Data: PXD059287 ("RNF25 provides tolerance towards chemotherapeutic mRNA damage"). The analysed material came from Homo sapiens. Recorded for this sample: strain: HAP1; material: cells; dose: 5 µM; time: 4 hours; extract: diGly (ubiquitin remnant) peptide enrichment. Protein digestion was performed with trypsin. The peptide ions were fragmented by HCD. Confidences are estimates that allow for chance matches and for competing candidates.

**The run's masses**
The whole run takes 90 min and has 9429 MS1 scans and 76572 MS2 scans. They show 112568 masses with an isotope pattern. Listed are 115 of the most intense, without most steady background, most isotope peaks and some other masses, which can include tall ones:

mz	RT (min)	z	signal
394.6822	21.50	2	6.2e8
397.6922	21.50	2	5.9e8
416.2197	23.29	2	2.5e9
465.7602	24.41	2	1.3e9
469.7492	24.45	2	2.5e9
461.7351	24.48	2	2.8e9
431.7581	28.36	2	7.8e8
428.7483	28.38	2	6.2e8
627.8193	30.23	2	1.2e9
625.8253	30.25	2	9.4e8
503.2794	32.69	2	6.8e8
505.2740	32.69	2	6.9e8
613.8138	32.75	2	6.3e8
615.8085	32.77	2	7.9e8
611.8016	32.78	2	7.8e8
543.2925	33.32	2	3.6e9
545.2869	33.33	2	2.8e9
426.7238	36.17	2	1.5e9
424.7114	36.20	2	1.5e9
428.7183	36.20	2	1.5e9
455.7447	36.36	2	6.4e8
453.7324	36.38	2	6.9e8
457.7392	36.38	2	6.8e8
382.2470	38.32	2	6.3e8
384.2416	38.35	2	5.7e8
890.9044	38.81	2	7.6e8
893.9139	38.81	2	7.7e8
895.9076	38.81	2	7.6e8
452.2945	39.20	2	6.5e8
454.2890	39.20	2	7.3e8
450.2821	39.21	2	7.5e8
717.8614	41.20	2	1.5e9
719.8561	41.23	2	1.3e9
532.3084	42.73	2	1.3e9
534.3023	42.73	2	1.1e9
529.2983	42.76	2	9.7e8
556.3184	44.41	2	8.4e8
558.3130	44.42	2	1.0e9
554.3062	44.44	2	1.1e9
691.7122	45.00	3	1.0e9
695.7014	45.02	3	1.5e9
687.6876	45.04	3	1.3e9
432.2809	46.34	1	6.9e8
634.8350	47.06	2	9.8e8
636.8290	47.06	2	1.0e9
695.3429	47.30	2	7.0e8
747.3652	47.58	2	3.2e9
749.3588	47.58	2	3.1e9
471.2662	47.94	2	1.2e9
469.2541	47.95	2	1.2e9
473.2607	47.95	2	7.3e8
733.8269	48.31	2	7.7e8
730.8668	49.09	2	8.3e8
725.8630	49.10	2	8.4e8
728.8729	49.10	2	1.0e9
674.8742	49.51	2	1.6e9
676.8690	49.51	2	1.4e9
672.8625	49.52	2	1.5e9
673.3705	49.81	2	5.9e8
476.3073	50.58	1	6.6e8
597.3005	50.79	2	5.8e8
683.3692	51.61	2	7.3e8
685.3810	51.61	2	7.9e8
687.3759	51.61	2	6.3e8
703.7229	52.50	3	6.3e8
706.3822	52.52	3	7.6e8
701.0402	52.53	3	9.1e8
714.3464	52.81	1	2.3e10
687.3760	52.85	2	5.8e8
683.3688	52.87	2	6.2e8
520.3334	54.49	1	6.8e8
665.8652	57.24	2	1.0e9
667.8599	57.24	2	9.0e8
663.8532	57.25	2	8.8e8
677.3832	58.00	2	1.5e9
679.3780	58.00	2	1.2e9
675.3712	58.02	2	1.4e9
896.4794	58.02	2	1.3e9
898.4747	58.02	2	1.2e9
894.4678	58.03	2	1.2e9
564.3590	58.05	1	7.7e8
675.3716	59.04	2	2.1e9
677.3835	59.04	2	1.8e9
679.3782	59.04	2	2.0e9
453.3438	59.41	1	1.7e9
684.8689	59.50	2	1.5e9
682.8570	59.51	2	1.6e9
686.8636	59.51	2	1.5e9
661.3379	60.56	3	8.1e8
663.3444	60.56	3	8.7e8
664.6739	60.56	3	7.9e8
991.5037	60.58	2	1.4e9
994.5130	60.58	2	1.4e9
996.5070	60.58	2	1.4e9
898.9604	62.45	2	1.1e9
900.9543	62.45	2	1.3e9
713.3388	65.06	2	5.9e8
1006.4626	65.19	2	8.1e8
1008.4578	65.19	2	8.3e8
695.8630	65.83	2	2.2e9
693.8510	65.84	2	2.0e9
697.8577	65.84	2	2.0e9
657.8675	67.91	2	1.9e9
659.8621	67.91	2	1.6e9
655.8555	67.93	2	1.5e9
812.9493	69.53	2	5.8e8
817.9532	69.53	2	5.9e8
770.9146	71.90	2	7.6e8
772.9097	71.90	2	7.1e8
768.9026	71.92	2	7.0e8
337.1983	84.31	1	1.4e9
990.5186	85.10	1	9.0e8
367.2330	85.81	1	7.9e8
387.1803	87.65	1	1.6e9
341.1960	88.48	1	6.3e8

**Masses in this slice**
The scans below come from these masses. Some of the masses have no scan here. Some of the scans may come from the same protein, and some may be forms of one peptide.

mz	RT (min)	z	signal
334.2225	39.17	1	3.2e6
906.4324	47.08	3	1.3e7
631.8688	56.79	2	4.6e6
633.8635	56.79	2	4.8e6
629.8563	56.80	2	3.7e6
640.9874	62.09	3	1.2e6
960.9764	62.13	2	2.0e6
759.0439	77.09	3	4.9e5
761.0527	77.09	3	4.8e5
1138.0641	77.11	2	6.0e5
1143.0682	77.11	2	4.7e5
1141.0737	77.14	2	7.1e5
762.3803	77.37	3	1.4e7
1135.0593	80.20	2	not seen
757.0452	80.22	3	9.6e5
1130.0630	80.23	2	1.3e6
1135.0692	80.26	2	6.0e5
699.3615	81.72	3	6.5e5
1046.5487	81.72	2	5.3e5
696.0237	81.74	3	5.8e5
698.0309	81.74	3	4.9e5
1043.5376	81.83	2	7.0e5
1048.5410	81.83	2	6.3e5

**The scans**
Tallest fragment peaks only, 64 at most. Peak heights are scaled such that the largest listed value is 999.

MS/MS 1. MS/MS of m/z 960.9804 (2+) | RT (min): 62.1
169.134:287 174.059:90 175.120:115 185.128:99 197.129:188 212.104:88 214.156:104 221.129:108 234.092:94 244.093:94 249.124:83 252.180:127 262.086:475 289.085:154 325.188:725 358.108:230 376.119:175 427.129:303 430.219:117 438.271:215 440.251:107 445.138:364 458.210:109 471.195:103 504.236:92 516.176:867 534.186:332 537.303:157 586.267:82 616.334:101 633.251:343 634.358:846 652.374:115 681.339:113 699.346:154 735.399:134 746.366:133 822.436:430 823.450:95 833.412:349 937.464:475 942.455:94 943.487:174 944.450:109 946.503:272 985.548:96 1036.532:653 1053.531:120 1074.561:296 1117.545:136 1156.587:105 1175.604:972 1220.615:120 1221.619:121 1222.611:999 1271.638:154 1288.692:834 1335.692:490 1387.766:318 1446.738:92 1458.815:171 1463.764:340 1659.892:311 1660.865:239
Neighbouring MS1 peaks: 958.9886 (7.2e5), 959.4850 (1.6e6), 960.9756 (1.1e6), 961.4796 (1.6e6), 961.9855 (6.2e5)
Peptide call: (ac)-MDSSAVITQISK(gg)EEAR
Match confidence: high
Peak labels: 1175.60 y9 | 516.18 b5-H2O | 1288.69 y10 | 445.14 b4-H2O | 833.41 y6 | 633.25 b6 | 534.19 b5 | 1387.77 y11 | 1074.56 y8 | 946.50 y7 | 358.11 b3-H2O | 376.12 b3 | 1458.82 y12 | 1271.64 y10-NH3 | 289.09 b2 | 746.37 y5 | 175.12 y1 | 504.24 y4 | 174.06 b1

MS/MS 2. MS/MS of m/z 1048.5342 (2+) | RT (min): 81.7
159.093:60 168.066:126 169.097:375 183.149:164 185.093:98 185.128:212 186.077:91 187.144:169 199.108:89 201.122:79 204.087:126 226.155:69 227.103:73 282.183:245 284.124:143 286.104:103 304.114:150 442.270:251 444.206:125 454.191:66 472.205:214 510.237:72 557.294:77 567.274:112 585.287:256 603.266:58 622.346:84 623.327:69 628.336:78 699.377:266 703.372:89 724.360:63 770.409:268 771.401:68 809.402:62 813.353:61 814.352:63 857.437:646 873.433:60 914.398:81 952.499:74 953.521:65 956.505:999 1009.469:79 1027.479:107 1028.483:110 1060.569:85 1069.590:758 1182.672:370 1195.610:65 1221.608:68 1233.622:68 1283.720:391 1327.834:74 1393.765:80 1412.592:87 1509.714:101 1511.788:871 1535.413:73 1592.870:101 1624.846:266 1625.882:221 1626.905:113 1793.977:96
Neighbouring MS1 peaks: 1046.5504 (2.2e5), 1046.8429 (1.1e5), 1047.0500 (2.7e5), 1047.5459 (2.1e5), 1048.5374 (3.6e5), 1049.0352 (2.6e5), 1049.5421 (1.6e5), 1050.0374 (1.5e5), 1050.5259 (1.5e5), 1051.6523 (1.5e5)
Peptide call: TSDPALC[+125.0477]TLIVSAAADSAVR[+10.0083]
Match confidence: high
Peak labels: 956.51 y10 | 1511.79 y14 | 1069.59 y11 | 857.44 y9 | 1283.72 y13 | 169.10 internal PA | 1182.67 y12 | 770.41 y8 | 1624.85 y15 | 699.38 y7 | 585.29 b6 | 442.27 y4 | 282.18 internal PAL | 472.21 b5 | 185.13 y1 | 304.11 b3 | 284.12 internal DPA | 567.27 b6-H2O | 1028.48 b9 13C | 1027.48 b9 | 286.10 b3-H2O | 914.40 b8 | 1009.47 b9-H2O | 628.34 y6 | 557.29 y5 | 510.24 internal PALC[+125.0477] | 1221.61 b11-H2O | 454.19 b5-H2O | 814.35 b7 13C | 813.35 b7

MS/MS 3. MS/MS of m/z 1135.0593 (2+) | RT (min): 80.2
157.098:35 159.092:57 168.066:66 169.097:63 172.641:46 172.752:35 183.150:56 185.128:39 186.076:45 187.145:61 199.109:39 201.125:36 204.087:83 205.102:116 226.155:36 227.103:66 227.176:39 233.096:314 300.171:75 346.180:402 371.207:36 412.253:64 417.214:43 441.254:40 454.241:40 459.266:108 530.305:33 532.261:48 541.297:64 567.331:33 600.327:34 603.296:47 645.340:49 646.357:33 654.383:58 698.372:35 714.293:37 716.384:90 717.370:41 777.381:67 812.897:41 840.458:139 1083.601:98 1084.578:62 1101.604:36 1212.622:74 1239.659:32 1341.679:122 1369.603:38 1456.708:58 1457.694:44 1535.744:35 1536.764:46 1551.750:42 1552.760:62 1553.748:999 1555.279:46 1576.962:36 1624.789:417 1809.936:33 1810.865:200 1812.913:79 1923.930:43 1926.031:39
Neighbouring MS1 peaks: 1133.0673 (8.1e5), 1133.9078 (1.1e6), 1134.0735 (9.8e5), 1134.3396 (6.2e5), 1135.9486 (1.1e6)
Peptide call: TMILWAPDEESGVWLEQVR(+10)
Match confidence: very high
Peak labels: 1553.75 y13 | 1624.79 y14 | 346.18 b3 | 233.10 b2 | 1810.87 y15 | 840.46 y6 | 1341.68 y11 | 205.10 a2 | 459.27 b4 | 1083.60 y9 | 716.38 b6 | 300.17 internal LW | 1212.62 y10 | 777.38 y13²⁺ | 541.30 y4 | 412.25 y3 | 169.10 internal AP | 1456.71 y12 | 654.38 y5 | 159.09 immonium W | 645.34 b5 | 1923.93 y16 | 812.90 y14²⁺ | 441.25 b4-H2O | 185.13 y1 | 227.18 internal IL | 371.21 internal LWA | 157.10 internal GV | 698.37 b6-H2O | 1535.74 y13-H2O

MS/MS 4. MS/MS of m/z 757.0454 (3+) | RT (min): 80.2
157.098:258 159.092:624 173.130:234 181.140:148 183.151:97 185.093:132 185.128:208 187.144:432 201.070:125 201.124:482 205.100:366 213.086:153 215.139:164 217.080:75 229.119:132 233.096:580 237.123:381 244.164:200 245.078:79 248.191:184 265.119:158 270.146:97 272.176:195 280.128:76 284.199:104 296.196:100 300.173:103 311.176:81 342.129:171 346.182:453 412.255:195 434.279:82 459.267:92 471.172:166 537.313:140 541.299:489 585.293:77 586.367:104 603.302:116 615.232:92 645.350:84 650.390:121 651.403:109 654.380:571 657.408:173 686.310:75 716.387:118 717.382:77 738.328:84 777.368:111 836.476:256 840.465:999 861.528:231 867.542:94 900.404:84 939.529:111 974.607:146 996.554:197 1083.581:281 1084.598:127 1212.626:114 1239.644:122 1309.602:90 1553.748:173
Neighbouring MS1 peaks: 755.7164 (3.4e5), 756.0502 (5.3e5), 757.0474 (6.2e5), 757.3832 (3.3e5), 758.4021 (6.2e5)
Same neutral mass as scan 3, at another charge and at about the same time. The peaks in common include scan 3's y3, y4, y5, y6, y9, y10, y13 and y13²⁺.
Peptide call: TMILWAPDEESGVWLEQVR(+10)
Match confidence: very high
Peak labels: 840.47 y6 | 159.09 immonium W | 233.10 b2 | 654.38 y5 | 541.30 y4 | 346.18 b3 | 205.10 a2 | 1083.58 y9 | 157.10 internal GV | 185.13 y1 | 996.55 y8 | 412.26 y3 | 272.18 internal LW-CO | 1553.75 y13 | 342.13 internal PDE | 471.17 internal PDEE | 213.09 internal PD | 185.09 internal PD-CO | 716.39 b6 | 1212.63 y10 | 777.37 y13²⁺ | 939.53 y7 | 284.20 y2 | 300.17 internal LW | 459.27 b4 | 615.23 internal PDEESG | 645.35 b5 | 245.08 internal DE

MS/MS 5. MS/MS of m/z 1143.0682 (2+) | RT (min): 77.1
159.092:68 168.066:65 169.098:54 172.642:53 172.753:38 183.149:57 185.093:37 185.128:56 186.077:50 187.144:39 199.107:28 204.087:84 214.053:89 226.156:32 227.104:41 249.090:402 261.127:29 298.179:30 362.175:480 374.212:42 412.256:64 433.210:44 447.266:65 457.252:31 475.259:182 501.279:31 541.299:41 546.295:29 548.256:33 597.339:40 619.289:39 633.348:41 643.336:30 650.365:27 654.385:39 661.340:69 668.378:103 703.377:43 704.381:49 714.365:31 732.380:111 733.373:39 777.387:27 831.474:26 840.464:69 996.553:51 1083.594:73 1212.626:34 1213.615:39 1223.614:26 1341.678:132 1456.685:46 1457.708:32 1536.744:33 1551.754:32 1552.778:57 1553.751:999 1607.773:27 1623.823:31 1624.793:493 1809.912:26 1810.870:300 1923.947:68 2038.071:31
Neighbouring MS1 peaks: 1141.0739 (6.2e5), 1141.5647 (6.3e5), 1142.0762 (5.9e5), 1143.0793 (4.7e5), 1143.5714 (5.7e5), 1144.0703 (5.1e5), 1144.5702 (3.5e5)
Relative to scan 4, the neutral mass is about 16.01 Da heavier. Recurring here: scan 4's y3, y4, y5, y6, y8, y9, y10 and y13. Shifted by that mass: that scan's b6 to 732.38.
Peptide call: TM(ox)ILWAPDEESGVWLEQVR(+10)
Match confidence: very high
Peak labels: 1553.75 y13 | 1624.79 y14 | 362.18 b3 | 249.09 b2 | 1810.87 y15 | 475.26 b4 | 1341.68 y11 | 732.38 b6 | 668.38 b6-CH4SO | 1083.59 y9 | 840.46 y6 | 661.34 b5 | 1923.95 y16 | 159.09 immonium W | 447.27 a4 | 412.26 y3 | 185.13 y1 | 169.10 internal AP | 996.55 y8 | 704.38 a6 | 1456.69 y12 | 374.21 internal M(ox)IL | 541.30 y4 | 633.35 a5 | 597.34 b5-CH4SO | 654.39 y5 | 185.09 b2-CH4SO | 1212.63 y10 | 1536.74 y13-NH3 | 714.37 b6-H2O | 457.25 b4-H2O | 298.18 b3-CH4SO | 643.34 b5-H2O | 261.13 internal M(ox)I | 777.39 y13²⁺ | 1607.77 y14-NH3

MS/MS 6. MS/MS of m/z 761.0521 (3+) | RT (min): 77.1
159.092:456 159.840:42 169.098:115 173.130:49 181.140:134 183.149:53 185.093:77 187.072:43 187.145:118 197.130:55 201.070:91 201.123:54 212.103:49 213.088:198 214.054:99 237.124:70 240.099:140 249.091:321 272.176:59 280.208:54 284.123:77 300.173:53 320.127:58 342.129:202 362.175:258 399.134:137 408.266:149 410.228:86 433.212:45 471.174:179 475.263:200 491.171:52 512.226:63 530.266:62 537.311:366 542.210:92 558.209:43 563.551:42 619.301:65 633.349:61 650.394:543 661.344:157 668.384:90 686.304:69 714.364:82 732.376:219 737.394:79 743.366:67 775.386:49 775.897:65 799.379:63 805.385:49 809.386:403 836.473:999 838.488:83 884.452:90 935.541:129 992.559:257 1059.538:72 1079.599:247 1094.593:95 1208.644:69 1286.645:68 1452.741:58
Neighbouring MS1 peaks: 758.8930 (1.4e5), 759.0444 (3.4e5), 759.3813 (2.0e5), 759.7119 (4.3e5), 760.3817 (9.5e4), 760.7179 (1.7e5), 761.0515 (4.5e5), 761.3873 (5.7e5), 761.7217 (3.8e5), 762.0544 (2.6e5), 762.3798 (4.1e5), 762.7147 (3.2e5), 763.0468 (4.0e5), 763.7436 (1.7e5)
Against scan 5, the neutral mass is about 3.99 Da lighter. Shared peaks include that scan's b2, b3, b4, b5 and b6. Moved by the same mass: scan 5's y1 to 181.14, y3 to 408.27, y4 to 537.31, y5 to 650.39, y6 to 836.47.
Peptide call: TM(ox)ILWAPDEESGVWLEQVR(+6)
Match confidence: very high
Peak labels: 836.47 y6 | 650.39 y5 | 159.09 immonium W | 537.31 y4 | 249.09 b2 | 362.18 b3 | 992.56 y8 | 1079.60 y9 | 732.38 b6 | 342.13 internal PDE | 475.26 b4 | 213.09 internal PD | 471.17 internal PDEE | 661.34 b5 | 408.27 y3 | 181.14 y1 | 935.54 y7 | 169.10 internal AP | 410.23 y6-NH3²⁺ | 714.36 b6-H2O | 284.12 internal APD | 185.09 b2-CH4SO | 1208.64 y10 | 633.35 a5 | 272.18 internal LW-CO | 280.21 y2 | 300.17 internal LW | 775.39 y13²⁺ | 558.21 internal PDEES

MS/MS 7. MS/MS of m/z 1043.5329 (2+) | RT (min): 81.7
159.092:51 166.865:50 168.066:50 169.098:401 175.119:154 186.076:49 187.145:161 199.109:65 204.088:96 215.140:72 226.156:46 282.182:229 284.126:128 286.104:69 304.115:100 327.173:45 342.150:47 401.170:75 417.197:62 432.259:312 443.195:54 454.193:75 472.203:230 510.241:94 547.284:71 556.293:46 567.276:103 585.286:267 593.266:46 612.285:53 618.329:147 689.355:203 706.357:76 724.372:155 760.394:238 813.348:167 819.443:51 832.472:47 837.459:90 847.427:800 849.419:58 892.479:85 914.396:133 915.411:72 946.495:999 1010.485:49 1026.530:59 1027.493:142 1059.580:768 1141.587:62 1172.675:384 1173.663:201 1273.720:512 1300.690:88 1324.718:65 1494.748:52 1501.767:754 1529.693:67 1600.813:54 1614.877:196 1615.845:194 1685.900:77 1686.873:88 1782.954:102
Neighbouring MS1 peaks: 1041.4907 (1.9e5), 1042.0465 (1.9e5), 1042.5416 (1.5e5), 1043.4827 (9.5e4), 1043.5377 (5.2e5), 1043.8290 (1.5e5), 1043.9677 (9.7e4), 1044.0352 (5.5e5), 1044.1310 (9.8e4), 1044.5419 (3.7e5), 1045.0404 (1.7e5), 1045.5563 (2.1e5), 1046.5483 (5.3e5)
Relative to scan 2, the neutral mass is about 10.00 Da lighter. Shared peaks include that scan's b3, b5, b6, b7, b8 and b9. Shifted by that mass: that scan's y1 to 175.12, y4 to 432.26, y5 to 547.28, y6 to 618.33, y8 to 760.39.
Peptide call: TSDPALC[+125.0477]TLIVSAAADSAVR
Match confidence: high
Peak labels: 946.50 y10 | 847.43 y9 | 1059.58 y11 | 1501.77 y14 | 1273.72 y13 | 169.10 internal PA | 1172.68 y12 | 432.26 y4 | 585.29 b6 | 760.39 y8 | 472.20 b5 | 282.18 internal PAL | 689.36 y7 | 1614.88 y15 | 813.35 b7 | 187.15 internal TL-CO | 724.37 internal PALC[+125.0477]TL | 175.12 y1 | 618.33 y6 | 1027.49 b9 | 914.40 b8 | 284.13 internal DPA | 567.28 b6-H2O | 1782.95 y17 | 304.12 b3 | 510.24 internal PALC[+125.0477] | 1685.90 y16 | 401.17 b4 | 454.19 b5-H2O | 215.14 internal TL | 547.28 y5 | 286.10 b3-H2O | 443.20 internal LC[+125.0477]T | 342.15 internal LC[+125.0477]

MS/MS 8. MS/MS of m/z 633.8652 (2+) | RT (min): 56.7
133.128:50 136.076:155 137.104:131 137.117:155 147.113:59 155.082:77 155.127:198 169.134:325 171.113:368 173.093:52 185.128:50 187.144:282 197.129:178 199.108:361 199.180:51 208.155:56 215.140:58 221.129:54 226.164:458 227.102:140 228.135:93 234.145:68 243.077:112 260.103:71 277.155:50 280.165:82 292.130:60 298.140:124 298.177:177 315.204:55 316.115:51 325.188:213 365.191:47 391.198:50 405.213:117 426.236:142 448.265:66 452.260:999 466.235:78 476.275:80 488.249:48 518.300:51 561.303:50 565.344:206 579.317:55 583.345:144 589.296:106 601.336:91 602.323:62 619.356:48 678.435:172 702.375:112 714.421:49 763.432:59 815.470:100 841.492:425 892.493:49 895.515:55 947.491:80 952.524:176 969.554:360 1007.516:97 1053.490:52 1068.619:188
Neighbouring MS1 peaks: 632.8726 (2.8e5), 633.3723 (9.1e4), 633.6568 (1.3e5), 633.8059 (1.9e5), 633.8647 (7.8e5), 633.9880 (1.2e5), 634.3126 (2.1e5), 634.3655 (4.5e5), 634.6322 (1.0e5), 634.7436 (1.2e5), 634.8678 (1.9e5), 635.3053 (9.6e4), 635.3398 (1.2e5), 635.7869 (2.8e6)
Peptide call: TPVQYLLPEAK(+8)
Match confidence: very high
Peak labels: 452.26 y4 | 226.16 y2 | 841.49 y7 | 171.11 a2 | 199.11 b2 | 969.55 y8 | 169.13 internal PV-CO | 325.19 internal PVQ | 565.34 y5 | 155.13 y1 | 1068.62 y9 | 197.13 internal PV | 298.18 b3 | 952.52 y8-NH3 | 137.12 y1-H2O | 136.08 immonium Y | 583.35 y10²⁺ | 426.24 b4 | 227.10 internal PE | 298.14 internal PEA | 405.21 internal QYL | 589.30 b5 | 815.47 b7 | 228.14 internal VQ | 601.34 internal PVQYL | 280.17 b3-H2O | 476.28 y8-H2O²⁺ | 292.13 internal QY | 208.16 y2-H2O | 518.30 internal QYLL | 391.20 internal VQY | 561.30 a5 | 277.16 internal YL | 714.42 internal PVQYLL | 488.25 internal PVQY

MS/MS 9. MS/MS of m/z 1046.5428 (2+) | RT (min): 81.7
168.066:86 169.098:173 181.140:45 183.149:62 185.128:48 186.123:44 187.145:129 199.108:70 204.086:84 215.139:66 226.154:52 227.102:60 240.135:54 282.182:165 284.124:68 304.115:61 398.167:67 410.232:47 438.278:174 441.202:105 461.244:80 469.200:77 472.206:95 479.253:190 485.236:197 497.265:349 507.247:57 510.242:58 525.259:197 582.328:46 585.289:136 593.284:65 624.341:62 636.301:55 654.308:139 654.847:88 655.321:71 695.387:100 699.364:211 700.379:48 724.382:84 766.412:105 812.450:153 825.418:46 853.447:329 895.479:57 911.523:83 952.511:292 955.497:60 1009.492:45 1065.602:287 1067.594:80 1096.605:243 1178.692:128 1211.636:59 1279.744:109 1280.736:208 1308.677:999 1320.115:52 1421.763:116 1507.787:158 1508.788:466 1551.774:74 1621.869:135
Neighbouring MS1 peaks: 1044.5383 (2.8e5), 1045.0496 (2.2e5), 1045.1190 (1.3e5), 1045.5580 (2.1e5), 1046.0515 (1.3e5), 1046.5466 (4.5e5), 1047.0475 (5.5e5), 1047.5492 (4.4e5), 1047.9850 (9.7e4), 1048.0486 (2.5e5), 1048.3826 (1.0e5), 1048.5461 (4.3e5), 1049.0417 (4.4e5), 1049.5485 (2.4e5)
Compared with scan 7, this peptide measures about 6.02 Da heavier. The peaks in common include that scan's b3, b5 and b6. Shifted by that mass: that scan's y1 to 181.14, y4 to 438.28, y6 to 624.34, y7 to 695.39, y8 to 766.41.
Peptide call: TSDPALC[+125.0477]TLIVSAAADSAVR[+6.0201]
Match confidence: high
Peak labels: 853.45 y9 | 952.51 y10 | 1065.60 y11 | 438.28 y4 | 282.18 internal PAL | 1507.79 y14 | 585.29 b6 | 1178.69 y12 | 1279.74 y13 | 766.41 y8 | 695.39 y7 | 472.21 b5 | 284.12 internal DPA | 624.34 y6 | 304.12 b3 | 510.24 internal PALC[+125.0477] | 181.14 y1

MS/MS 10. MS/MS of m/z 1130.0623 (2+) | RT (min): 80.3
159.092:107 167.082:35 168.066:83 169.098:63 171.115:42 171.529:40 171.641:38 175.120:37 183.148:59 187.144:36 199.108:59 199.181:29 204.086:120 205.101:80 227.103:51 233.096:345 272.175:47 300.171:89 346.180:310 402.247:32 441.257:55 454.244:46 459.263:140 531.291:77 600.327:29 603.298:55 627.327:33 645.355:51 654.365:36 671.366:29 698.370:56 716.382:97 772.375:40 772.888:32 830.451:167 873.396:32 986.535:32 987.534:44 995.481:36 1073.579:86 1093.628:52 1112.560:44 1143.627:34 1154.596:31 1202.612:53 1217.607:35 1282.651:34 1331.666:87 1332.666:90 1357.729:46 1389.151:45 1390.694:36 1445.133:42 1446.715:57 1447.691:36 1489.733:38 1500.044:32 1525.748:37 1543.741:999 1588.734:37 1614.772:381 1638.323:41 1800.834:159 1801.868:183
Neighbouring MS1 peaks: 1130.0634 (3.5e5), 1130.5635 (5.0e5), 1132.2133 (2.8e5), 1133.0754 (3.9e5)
Relative to scan 3, the neutral mass is about 9.99 Da lighter. Shared peaks include that scan's b2, b3, b4, b5 and b6. Shifted by that mass: scan 3's y4 to 531.29, y6 to 830.45, y10 to 1202.61, y11 to 1331.67, y13 to 1543.74.
Peptide call: TMILWAPDEESGVWLEQVR
Match confidence: very high
Peak labels: 1543.74 y13 | 1614.77 y14 | 233.10 b2 | 346.18 b3 | 830.45 y6 | 1800.83 y15 | 459.26 b4 | 159.09 immonium W | 716.38 b6 | 1332.67 y11 13C | 300.17 internal LW | 1331.67 y11 | 1073.58 y9 | 205.10 a2 | 531.29 y4 | 169.10 internal AP | 698.37 b6-H2O | 441.26 b4-H2O | 1202.61 y10 | 645.36 b5 | 272.18 internal LW-CO | 772.38 y13²⁺ | 1525.75 y13-H2O | 175.12 y1 | 627.33 b5-H2O | 986.54 y8 | 402.25 y3

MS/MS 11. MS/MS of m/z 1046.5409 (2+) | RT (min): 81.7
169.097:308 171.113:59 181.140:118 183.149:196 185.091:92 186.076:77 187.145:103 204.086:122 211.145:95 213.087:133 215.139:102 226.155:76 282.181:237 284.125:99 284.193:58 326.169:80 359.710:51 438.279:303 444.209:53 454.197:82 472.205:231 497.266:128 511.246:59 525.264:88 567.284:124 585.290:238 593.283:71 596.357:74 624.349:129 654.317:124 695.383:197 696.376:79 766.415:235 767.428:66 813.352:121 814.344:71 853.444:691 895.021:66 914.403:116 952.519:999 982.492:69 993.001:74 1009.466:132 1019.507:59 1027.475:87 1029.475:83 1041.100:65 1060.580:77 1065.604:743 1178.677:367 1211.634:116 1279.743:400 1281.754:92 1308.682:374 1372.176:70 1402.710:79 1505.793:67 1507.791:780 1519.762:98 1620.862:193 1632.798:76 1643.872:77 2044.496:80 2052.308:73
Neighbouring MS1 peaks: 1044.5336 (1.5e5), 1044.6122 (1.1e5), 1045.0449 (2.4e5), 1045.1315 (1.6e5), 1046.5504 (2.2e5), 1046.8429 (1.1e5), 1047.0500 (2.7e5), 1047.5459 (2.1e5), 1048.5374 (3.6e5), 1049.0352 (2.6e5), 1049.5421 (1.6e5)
The same precursor as scan 9 and at about the same time. Recurring here: scan 9's y7, y8, y9, y10, y11, y12, y13 and y14.
Peptide call: TSDPALC[+125.0477]TLIVSAAADSAVR[+6.0201]
Match confidence: high
Peak labels: 952.52 y10 | 1507.79 y14 | 1065.60 y11 | 853.44 y9 | 1279.74 y13 | 1178.68 y12 | 169.10 internal PA | 438.28 y4 | 585.29 b6 | 282.18 internal PAL | 766.42 y8 | 472.21 b5 | 695.38 y7 | 1620.86 y15 | 213.09 internal DP | 1009.47 b9-H2O | 624.35 y6 | 567.28 b6-H2O | 813.35 b7 | 181.14 y1 | 914.40 b8 | 187.15 internal TL-CO | 215.14 internal TL | 284.13 internal DPA | 185.09 internal DP-CO | 1027.48 b9 | 454.20 b5-H2O | 171.11 internal AV | 444.21 a5

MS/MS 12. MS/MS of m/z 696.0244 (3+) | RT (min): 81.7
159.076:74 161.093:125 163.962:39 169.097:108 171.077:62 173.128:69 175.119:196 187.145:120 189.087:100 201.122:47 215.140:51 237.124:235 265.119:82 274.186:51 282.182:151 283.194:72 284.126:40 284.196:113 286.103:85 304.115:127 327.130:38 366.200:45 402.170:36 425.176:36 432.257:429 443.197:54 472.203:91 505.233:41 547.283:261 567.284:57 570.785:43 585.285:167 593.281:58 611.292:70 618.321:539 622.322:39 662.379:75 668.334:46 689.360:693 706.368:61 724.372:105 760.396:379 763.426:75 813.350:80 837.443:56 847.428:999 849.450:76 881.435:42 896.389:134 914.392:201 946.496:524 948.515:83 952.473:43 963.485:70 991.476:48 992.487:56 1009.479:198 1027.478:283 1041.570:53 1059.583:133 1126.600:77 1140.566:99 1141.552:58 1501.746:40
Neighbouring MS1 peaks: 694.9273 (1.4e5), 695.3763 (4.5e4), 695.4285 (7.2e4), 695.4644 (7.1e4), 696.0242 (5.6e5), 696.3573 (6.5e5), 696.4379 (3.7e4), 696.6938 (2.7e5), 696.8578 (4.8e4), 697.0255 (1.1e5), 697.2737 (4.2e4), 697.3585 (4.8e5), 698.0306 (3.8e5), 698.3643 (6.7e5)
The same neutral mass as scan 7, at another charge and at about the same time. Recurring here: scan 7's y4, y5, y6, y7, y8, y9, y10 and y11.
Peptide call: TSDPALC[+125.0477]TLIVSAAADSAVR
Match confidence: high
Peak labels: 847.43 y9 | 689.36 y7 | 618.32 y6 | 946.50 y10 | 432.26 y4 | 760.40 y8 | 1027.48 b9 | 547.28 y5 | 914.39 b8 | 175.12 y1 | 585.29 b6 | 282.18 internal PAL | 896.39 b8-H2O | 1059.58 y11 | 304.12 b3 | 161.09 a2 | 187.15 internal TL-CO | 169.10 internal PA | 724.37 internal PALC[+125.0477]TL | 189.09 b2 | 1140.57 b10 | 472.20 b5 | 286.10 b3-H2O | 813.35 b7 | 159.08 internal SA | 171.08 b2-H2O | 567.28 b6-H2O | 443.20 internal LC[+125.0477]T | 1041.57 y11-H2O | 274.19 y2 | 215.14 internal TL | 284.13 internal DPA

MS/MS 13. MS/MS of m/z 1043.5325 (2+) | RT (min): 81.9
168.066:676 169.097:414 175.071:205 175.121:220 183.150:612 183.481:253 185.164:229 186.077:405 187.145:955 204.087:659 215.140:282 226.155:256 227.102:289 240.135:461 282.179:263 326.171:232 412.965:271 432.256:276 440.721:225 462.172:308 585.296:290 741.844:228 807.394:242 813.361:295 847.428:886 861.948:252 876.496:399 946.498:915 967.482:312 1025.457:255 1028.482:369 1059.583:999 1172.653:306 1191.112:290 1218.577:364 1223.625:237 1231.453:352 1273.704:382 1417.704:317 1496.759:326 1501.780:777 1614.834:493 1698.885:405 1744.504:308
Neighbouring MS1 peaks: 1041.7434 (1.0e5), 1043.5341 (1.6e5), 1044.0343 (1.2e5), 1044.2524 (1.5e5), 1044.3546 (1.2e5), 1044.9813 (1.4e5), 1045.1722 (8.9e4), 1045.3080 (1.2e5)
The same precursor as scan 7 and at about the same time. The peaks in common include that scan's y1, y4, y9, y10, y11, y12, y13 and y14.
Peptide call: TSDPALC[+125.0477]TLIVSAAADSAVR
Match confidence: high
Peak labels: 1059.58 y11 | 946.50 y10 | 847.43 y9 | 1501.78 y14 | 1614.83 y15 | 1273.70 y13 | 1172.65 y12 | 585.30 b6 | 432.26 y4 | 175.12 y1

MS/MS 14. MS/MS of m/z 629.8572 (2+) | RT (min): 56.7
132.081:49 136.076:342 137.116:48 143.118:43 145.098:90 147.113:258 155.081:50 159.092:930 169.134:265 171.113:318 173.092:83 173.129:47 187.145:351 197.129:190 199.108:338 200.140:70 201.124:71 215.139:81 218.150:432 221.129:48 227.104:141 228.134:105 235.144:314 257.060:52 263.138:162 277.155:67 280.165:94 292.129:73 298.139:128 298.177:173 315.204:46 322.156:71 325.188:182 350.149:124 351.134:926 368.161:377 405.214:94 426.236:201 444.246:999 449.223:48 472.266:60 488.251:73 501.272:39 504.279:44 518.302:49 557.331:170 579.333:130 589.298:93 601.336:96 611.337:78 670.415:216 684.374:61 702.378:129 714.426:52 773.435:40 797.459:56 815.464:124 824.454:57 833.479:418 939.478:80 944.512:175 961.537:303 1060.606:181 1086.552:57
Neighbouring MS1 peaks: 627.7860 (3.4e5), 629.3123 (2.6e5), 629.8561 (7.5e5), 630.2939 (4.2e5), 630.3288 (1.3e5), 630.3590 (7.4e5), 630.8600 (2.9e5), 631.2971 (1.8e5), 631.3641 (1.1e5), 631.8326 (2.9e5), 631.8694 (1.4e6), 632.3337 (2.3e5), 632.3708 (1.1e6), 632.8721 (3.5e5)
Against scan 8, this peptide measures about 8.02 Da lighter. Shared peaks include scan 8's b2, b3, b4, b5 and b7. Moved by the same mass: that scan's y1 to 147.11, y2 to 218.15, y4 to 444.25, y5 to 557.33, y7 to 833.48.
Peptide call: TPVQYLLPEAK
Match confidence: very high
Peak labels: 444.25 y4 | 218.15 y2 | 833.48 y7 | 136.08 immonium Y | 199.11 b2 | 171.11 a2 | 961.54 y8 | 169.13 internal PV-CO | 147.11 y1 | 670.42 y6 | 426.24 b4 | 197.13 internal PV | 325.19 internal PVQ | 1060.61 y9 | 944.51 y8-NH3 | 298.18 b3 | 557.33 y5 | 227.10 internal PE | 579.33 y10²⁺ | 702.38 b6 | 298.14 internal PEA | 815.46 b7 | 228.13 internal VQ | 601.34 internal PVQYL | 280.17 b3-H2O | 405.21 internal QYL | 589.30 b5 | 292.13 internal QY | 488.25 internal PVQY | 201.12 y2-NH3 | 200.14 y2-H2O | 277.16 internal YL | 684.37 b6-H2O | 472.27 y8-H2O²⁺ | 797.46 b7-H2O | 518.30 internal QYLL | 504.28 internal VQYL

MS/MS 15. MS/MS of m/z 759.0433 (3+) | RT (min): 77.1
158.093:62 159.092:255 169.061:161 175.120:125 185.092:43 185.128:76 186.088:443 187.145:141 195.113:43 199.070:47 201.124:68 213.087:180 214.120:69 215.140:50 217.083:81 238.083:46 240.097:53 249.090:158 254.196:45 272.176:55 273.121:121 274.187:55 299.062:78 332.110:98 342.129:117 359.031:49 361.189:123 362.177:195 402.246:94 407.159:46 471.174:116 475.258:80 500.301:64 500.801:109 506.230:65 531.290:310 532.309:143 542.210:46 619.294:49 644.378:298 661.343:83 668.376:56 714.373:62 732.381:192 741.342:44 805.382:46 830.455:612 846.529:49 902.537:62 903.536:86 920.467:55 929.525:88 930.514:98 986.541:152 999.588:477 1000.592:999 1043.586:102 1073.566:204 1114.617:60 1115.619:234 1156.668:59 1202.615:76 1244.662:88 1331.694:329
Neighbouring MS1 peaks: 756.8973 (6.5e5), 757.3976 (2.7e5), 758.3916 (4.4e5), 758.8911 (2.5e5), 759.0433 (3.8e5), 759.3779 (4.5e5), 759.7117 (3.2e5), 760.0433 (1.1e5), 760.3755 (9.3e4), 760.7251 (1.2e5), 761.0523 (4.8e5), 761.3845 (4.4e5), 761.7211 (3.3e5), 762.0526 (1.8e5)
Relative to scan 6, this peptide measures about 6.03 Da lighter. Recurring here: scan 6's b2, b3, b4, b5 and b6. Shifted by that mass: that scan's y1 to 175.12, y2 to 274.19, y3 to 402.25, y4 to 531.29, y5 to 644.38.
Peptide call: TM(ox)ILWAPDEESGVWLEQVR
Match confidence: very high
Peak labels: 830.46 y6 | 531.29 y4 | 644.38 y5 | 159.09 immonium W | 1073.57 y9 | 362.18 b3 | 732.38 b6 | 249.09 b2 | 986.54 y8 | 175.12 y1 | 342.13 internal PDE | 471.17 internal PDEE | 402.25 y3 | 929.53 y7 | 661.34 b5 | 475.26 b4 | 1202.62 y10 | 714.37 b6-H2O | 158.09 y1-NH3 | 668.38 b6-CH4SO | 274.19 y2 | 185.09 b2-CH4SO

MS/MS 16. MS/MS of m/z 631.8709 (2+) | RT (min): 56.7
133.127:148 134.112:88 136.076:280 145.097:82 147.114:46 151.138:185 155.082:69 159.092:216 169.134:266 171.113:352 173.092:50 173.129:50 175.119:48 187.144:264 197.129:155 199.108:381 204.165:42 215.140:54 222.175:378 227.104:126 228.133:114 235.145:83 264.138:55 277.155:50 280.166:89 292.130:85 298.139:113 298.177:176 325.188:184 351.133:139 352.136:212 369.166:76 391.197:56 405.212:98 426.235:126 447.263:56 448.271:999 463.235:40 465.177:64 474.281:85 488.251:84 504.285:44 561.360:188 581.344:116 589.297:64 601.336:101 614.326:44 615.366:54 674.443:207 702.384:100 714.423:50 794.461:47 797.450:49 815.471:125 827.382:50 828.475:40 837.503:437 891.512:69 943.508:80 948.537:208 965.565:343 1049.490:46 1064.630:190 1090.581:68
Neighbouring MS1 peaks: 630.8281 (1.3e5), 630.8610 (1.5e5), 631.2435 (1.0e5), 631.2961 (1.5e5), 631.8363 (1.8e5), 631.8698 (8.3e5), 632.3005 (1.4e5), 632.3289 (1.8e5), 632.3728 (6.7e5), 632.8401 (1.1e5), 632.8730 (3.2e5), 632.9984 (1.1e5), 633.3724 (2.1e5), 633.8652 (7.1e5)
Relative to scan 14, this peptide measures about 4.03 Da heavier. The peaks in common include scan 14's b2, b3, b4, b5, b6 and b7. Shifted by that mass: that scan's y1 to 151.14, y2 to 222.18, y4 to 448.27, y5 to 561.36, y6 to 674.44.
Peptide call: TPVQYLLPEAK(+4)
Match confidence: very high
Peak labels: 448.27 y4 | 837.50 y7 | 199.11 b2 | 222.18 y2 | 171.11 a2 | 965.57 y8 | 136.08 immonium Y | 169.13 internal PV-CO | 948.54 y8-NH3 | 674.44 y6 | 1064.63 y9 | 561.36 y5 | 151.14 y1 | 325.19 internal PVQ | 298.18 b3 | 197.13 internal PV | 133.13 y1-H2O | 426.24 b4 | 227.10 internal PE | 815.47 b7 | 581.34 y10²⁺ | 228.13 internal VQ | 298.14 internal PEA | 601.34 internal PVQYL | 702.38 b6 | 405.21 internal QYL | 280.17 b3-H2O | 134.11 y1-NH3 | 474.28 y8-H2O²⁺ | 292.13 internal QY | 488.25 internal PVQY | 589.30 b5 | 391.20 internal VQY | 714.42 internal PVQYLL | 277.16 internal YL | 797.45 b7-H2O | 504.29 internal VQYL | 204.17 y2-H2O

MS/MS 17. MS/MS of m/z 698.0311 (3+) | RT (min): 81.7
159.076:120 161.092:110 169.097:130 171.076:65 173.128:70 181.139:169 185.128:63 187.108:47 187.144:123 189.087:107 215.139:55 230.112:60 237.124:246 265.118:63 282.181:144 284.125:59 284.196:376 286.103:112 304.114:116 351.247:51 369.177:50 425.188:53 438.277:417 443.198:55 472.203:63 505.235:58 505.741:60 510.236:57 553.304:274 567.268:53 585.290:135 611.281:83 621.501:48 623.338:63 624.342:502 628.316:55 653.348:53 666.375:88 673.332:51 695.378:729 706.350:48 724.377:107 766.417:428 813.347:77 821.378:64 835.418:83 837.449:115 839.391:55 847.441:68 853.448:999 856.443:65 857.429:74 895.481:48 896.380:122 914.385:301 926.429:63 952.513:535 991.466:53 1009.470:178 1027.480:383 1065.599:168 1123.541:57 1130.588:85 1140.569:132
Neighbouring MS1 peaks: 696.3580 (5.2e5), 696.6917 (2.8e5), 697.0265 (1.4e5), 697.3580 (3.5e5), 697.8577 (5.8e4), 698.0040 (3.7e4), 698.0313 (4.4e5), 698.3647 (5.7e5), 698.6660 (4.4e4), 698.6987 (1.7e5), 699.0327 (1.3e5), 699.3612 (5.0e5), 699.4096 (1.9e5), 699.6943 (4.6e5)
Same neutral mass as scan 9, at another charge and at about the same time. Shared peaks include that scan's y1, y4, y6, y7, y8, y9, y10 and y11.
Peptide call: TSDPALC[+125.0477]TLIVSAAADSAVR[+6.0201]
Match confidence: high
Peak labels: 853.45 y9 | 695.38 y7 | 952.51 y10 | 624.34 y6 | 766.42 y8 | 438.28 y4 | 1027.48 b9 | 914.39 b8 | 553.30 y5 | 1009.47 b9-H2O | 181.14 y1 | 1065.60 y11 | 282.18 internal PAL | 585.29 b6 | 1140.57 b10 | 169.10 internal PA | 187.14 internal TL-CO | 896.38 b8-H2O | 159.08 internal SA | 304.11 b3 | 837.45 y16-H2O²⁺ | 286.10 b3-H2O | 161.09 a2 | 189.09 b2 | 813.35 b7 | 171.08 b2-H2O | 185.13 internal AL | 472.20 b5 | 230.11 internal SAA | 284.13 internal DPA | 510.24 internal PALC[+125.0477] | 443.20 internal LC[+125.0477]T | 215.14 internal TL | 425.19 internal LC[+125.0477]T-H2O | 351.25 y3 | 187.11 internal VS

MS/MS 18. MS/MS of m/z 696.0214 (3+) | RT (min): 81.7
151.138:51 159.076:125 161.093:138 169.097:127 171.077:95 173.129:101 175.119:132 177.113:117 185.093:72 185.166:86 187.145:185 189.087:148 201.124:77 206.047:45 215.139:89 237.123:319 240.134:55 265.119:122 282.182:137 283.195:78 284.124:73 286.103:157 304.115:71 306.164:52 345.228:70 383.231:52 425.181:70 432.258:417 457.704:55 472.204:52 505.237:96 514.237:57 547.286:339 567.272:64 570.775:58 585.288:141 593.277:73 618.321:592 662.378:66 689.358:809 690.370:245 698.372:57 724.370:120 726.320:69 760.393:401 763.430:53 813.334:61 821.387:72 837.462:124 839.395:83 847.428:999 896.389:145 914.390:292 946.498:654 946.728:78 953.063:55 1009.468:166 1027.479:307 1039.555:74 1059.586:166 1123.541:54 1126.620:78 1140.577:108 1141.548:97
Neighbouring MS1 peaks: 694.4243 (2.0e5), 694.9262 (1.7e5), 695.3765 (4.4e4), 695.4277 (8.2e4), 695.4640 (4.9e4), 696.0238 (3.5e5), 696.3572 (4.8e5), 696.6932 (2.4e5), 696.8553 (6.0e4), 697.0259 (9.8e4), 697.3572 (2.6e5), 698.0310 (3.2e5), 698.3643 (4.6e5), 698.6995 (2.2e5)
Same neutral mass as scan 13, in a different charge state and at about the same time. The peaks in common include scan 13's b6, y1, y4, y9, y10 and y11.
Peptide call: TSDPALC[+125.0477]TLIVSAAADSAVR
Match confidence: high
Peak labels: 847.43 y9 | 689.36 y7 | 946.50 y10 | 618.32 y6 | 432.26 y4 | 760.39 y8 | 547.29 y5 | 1027.48 b9 | 914.39 b8 | 187.15 internal TL-CO | 1009.47 b9-H2O | 1059.59 y11 | 286.10 b3-H2O | 189.09 b2 | 896.39 b8-H2O | 585.29 b6 | 161.09 a2 | 282.18 internal PAL | 175.12 y1 | 169.10 internal PA | 159.08 internal SA | 724.37 internal PALC[+125.0477]TL | 171.08 b2-H2O | 215.14 internal TL | 284.12 internal DPA | 304.12 b3 | 345.23 y3 | 567.27 b6-H2O | 514.24 internal ALC[+125.0477]T | 472.20 b5

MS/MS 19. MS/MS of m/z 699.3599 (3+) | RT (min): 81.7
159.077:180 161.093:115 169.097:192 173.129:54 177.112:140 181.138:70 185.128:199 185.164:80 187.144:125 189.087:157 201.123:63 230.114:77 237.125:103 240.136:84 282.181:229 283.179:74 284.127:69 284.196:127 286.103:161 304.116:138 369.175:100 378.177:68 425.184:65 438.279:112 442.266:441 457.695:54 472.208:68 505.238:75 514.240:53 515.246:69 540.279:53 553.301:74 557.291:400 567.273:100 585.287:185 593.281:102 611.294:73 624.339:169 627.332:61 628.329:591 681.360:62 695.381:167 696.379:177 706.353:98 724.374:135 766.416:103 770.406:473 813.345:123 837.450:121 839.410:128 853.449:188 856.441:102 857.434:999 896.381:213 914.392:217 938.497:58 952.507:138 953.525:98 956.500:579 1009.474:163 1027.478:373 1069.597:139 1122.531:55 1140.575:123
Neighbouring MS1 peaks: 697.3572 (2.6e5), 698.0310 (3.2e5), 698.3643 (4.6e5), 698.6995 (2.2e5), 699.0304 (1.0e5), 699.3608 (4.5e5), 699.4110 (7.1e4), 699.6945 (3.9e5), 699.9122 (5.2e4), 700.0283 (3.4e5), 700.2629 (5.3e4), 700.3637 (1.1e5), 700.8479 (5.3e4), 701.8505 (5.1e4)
The same neutral mass as scan 2, at another charge and at about the same time. Shared peaks include that scan's y1, y4, y5, y6, y8, y9, y10 and y11.
Peptide call: TSDPALC[+125.0477]TLIVSAAADSAVR[+10.0083]
Match confidence: high
Peak labels: 857.43 y9 | 628.33 y6 | 956.50 y10 | 770.41 y8 | 442.27 y4 | 557.29 y5 | 1027.48 b9 | 282.18 internal PAL | 914.39 b8 | 896.38 b8-H2O | 185.13 y1 | 169.10 internal PA | 585.29 b6 | 159.08 internal SA | 1009.47 b9-H2O | 286.10 b3-H2O | 189.09 b2 | 1069.60 y11 | 304.12 b3 | 724.37 internal PALC[+125.0477]TL | 284.20 y2 | 1140.58 b10 | 813.35 b7 | 161.09 a2 | 567.27 b6-H2O | 230.11 internal SAA | 611.29 y6-NH3 | 284.13 internal DPA | 472.21 b5 | 681.36 y7-H2O | 938.50 y10-H2O

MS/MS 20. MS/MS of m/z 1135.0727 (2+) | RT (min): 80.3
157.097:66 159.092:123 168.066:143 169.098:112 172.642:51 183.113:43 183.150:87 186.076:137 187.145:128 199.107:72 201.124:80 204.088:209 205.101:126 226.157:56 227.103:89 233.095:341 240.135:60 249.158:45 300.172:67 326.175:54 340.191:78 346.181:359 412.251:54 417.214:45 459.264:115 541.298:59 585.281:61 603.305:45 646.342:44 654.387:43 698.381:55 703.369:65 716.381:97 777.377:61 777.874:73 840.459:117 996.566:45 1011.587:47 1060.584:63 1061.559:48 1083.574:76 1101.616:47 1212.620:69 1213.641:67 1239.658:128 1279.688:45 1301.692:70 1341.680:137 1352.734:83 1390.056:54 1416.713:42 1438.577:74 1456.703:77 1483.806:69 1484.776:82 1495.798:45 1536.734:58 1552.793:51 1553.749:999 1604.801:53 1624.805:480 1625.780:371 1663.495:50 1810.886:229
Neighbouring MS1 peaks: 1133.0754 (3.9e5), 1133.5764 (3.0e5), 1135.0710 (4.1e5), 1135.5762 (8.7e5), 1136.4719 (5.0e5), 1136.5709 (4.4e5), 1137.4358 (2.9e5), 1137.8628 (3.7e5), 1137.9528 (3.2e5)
The same neutral mass as scan 4, in a different charge state and at about the same time. Shared peaks include that scan's y4, y5, y6, y8, y9, y10, y13 and y13²⁺.
Peptide call: TMILWAPDEESGVWLEQVR(+10)
Match confidence: very high
Peak labels: 1553.75 y13 | 1624.81 y14 | 346.18 b3 | 233.10 b2 | 1810.89 y15 | 1341.68 y11 | 205.10 a2 | 159.09 immonium W | 840.46 y6 | 459.26 b4 | 169.10 internal AP | 716.38 b6 | 1456.70 y12 | 1083.57 y9 | 777.87 y13²⁺ 13C | 1212.62 y10 | 300.17 internal LW | 157.10 internal GV | 777.38 y13²⁺ | 541.30 y4 | 1536.73 y13-NH3 | 698.38 b6-H2O | 412.25 y3 | 996.57 y8 | 654.39 y5

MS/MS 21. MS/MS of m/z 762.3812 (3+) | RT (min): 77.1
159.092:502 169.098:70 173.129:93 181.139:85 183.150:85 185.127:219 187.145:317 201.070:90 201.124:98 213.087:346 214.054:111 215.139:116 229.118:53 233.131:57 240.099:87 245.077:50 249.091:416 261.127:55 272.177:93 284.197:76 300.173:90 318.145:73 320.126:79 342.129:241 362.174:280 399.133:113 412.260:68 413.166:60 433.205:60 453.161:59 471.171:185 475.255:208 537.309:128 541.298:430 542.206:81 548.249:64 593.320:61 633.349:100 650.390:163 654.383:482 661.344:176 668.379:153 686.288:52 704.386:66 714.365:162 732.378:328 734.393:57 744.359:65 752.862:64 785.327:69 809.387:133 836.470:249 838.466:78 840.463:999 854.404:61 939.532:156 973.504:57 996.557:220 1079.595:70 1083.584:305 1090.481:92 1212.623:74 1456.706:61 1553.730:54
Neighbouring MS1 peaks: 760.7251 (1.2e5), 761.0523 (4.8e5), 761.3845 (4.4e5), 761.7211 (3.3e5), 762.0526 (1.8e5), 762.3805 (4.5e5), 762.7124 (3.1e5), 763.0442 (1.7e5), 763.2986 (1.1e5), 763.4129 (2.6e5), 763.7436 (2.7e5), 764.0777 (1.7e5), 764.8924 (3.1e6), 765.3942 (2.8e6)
Same neutral mass as scan 5, at another charge and at about the same time. Recurring here: scan 5's y4, y5, y6, y8, y9, y10, y12 and y13.
Peptide call: TM(ox)ILWAPDEESGVWLEQVR(+10)
Match confidence: very high
Peak labels: 840.46 y6 | 159.09 immonium W | 654.38 y5 | 541.30 y4 | 249.09 b2 | 213.09 internal PD | 732.38 b6 | 1083.58 y9 | 362.17 b3 | 342.13 internal PDE | 996.56 y8 | 185.13 y1 | 475.26 b4 | 471.17 internal PDEE | 661.34 b5 | 714.37 b6-H2O | 939.53 y7 | 668.38 b6-CH4SO | 633.35 a5 | 272.18 internal LW-CO | 300.17 internal LW | 284.20 y2 | 1212.62 y10 | 169.10 internal AP | 412.26 y3 | 704.39 a6 | 1456.71 y12 | 413.17 internal APDE | 233.13 internal M(ox)I-CO | 261.13 internal M(ox)I | 1553.73 y13 | 245.08 internal DE

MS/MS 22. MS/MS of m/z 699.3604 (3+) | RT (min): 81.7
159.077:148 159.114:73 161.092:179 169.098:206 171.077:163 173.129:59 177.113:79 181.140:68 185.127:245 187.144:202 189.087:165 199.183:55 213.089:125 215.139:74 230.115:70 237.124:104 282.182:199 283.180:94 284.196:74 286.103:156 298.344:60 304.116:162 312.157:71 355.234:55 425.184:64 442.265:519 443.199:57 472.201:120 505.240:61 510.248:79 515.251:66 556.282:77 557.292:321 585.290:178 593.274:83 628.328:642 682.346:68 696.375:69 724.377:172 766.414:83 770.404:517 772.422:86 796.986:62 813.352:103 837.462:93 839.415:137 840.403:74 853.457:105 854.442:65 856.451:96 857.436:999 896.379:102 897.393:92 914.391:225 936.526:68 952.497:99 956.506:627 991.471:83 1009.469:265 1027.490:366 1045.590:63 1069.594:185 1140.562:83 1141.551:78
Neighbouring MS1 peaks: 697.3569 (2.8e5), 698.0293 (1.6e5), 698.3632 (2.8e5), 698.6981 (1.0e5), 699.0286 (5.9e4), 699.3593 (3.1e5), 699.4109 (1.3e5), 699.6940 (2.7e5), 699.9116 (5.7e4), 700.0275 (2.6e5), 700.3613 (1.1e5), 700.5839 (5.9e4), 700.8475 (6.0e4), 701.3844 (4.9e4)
Same precursor as scan 19 and at about the same time. Recurring here: that scan's y2, y4, y5, y6, y8, y9, y10 and y11.
Peptide call: TSDPALC[+125.0477]TLIVSAAADSAVR[+10.0083]
Match confidence: high
Peak labels: 857.44 y9 | 628.33 y6 | 956.51 y10 | 442.27 y4 | 770.40 y8 | 557.29 y5 | 1009.47 b9-H2O | 185.13 y1 | 914.39 b8 | 169.10 internal PA | 187.14 internal TL-CO | 282.18 internal PAL | 1069.59 y11 | 161.09 a2 | 585.29 b6 | 189.09 b2 | 171.08 b2-H2O | 304.12 b3 | 286.10 b3-H2O | 159.08 internal SA | 213.09 internal DP | 472.20 b5 | 813.35 b7 | 896.38 b8-H2O | 1140.56 b10 | 556.28 internal LC[+125.0477]TL | 840.40 y9-NH3 | 215.14 internal TL | 284.20 y2 | 230.12 internal SAA | 682.35 y7-NH3 | 425.18 internal LC[+125.0477]T-H2O | 443.20 internal LC[+125.0477]T | 355.23 y3

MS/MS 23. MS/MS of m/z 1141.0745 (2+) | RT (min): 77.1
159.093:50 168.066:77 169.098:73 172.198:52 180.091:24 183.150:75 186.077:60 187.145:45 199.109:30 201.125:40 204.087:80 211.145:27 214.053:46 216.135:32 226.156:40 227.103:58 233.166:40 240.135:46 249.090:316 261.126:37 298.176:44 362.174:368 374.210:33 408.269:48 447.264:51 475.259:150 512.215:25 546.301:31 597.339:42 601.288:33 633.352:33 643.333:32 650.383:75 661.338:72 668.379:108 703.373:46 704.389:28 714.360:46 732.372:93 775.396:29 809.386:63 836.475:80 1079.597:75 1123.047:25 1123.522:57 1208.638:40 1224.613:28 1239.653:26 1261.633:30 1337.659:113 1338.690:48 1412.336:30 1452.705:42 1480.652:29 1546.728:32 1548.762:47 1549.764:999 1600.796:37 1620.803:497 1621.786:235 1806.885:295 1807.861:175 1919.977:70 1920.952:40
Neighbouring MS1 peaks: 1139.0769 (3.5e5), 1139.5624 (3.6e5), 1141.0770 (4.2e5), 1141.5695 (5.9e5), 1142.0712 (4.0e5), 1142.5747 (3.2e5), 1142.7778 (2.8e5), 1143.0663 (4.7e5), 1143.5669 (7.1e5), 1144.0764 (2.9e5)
Same neutral mass as scan 6, in a different charge state and at about the same time. Recurring here: scan 6's b3, b4, b5, b6, y3, y6, y9 and y10.
Peptide call: TM(ox)ILWAPDEESGVWLEQVR(+6)
Match confidence: very high
Peak labels: 1549.76 y13 | 1620.80 y14 | 362.17 b3 | 249.09 b2 | 1806.89 y15 | 475.26 b4 | 668.38 b6-CH4SO | 732.37 b6 | 836.48 y6 | 1079.60 y9 | 169.10 internal AP | 661.34 b5 | 1919.98 y16 | 447.26 a4 | 159.09 immonium W | 408.27 y3 | 714.36 b6-H2O | 298.18 b3-CH4SO | 597.34 b5-CH4SO | 1452.71 y12 | 1208.64 y10 | 261.13 internal M(ox)I | 374.21 internal M(ox)IL | 643.33 b5-H2O

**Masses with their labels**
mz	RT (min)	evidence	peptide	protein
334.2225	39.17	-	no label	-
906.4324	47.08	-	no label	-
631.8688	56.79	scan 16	TPVQYLLPEAK(+4)	CTDSP1
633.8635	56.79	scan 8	TPVQYLLPEAK(+8)	CTDSP1
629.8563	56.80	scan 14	TPVQYLLPEAK	CTDSP1
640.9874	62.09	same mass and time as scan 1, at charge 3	(ac)-MDSSAVITQISK(gg)EEAR	CTDSP1
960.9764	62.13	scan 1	(ac)-MDSSAVITQISK(gg)EEAR	CTDSP1
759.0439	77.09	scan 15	TM(ox)ILWAPDEESGVWLEQVR	ELP2
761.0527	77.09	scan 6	TM(ox)ILWAPDEESGVWLEQVR(+6)	ELP2
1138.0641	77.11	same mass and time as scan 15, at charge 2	TM(ox)ILWAPDEESGVWLEQVR	ELP2
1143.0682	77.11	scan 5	TM(ox)ILWAPDEESGVWLEQVR(+10)	ELP2
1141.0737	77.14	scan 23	TM(ox)ILWAPDEESGVWLEQVR(+6)	ELP2
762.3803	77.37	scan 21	TM(ox)ILWAPDEESGVWLEQVR(+10)	ELP2
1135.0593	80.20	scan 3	TMILWAPDEESGVWLEQVR(+10)	ELP2
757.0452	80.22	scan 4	TMILWAPDEESGVWLEQVR(+10)	ELP2
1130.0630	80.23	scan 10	TMILWAPDEESGVWLEQVR	ELP2
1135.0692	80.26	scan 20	TMILWAPDEESGVWLEQVR(+10)	ELP2
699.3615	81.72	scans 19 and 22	TSDPALC[+125.0477]TLIVSAAADSAVR[+10.0083]	ELP2
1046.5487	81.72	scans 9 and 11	TSDPALC[+125.0477]TLIVSAAADSAVR[+6.0201]	ELP2
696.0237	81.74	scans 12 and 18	TSDPALC[+125.0477]TLIVSAAADSAVR	ELP2
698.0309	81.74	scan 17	TSDPALC[+125.0477]TLIVSAAADSAVR[+6.0201]	ELP2
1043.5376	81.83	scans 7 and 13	TSDPALC[+125.0477]TLIVSAAADSAVR	ELP2
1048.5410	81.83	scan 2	TSDPALC[+125.0477]TLIVSAAADSAVR[+10.0083]	ELP2

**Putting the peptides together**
- Scans 1, 8, 14 and 16: 2 peptides of Carboxy-terminal domain RNA polymerase II polypeptide A small phosphatase 1 (CTDSP1, Q9GZU7). These scans cover residues 1-16 and 74-84 of its 261 residues.
- Scans 2, 3, 4, 5, 6, 7, 9, 10, 11, 12, 13, 15, 17, 18, 19, 20, 21, 22 and 23: 2 peptides of Elongator complex protein 2 (ELP2, Q6IA86). These scans cover residues 121-140 and 315-333 of its 826 residues.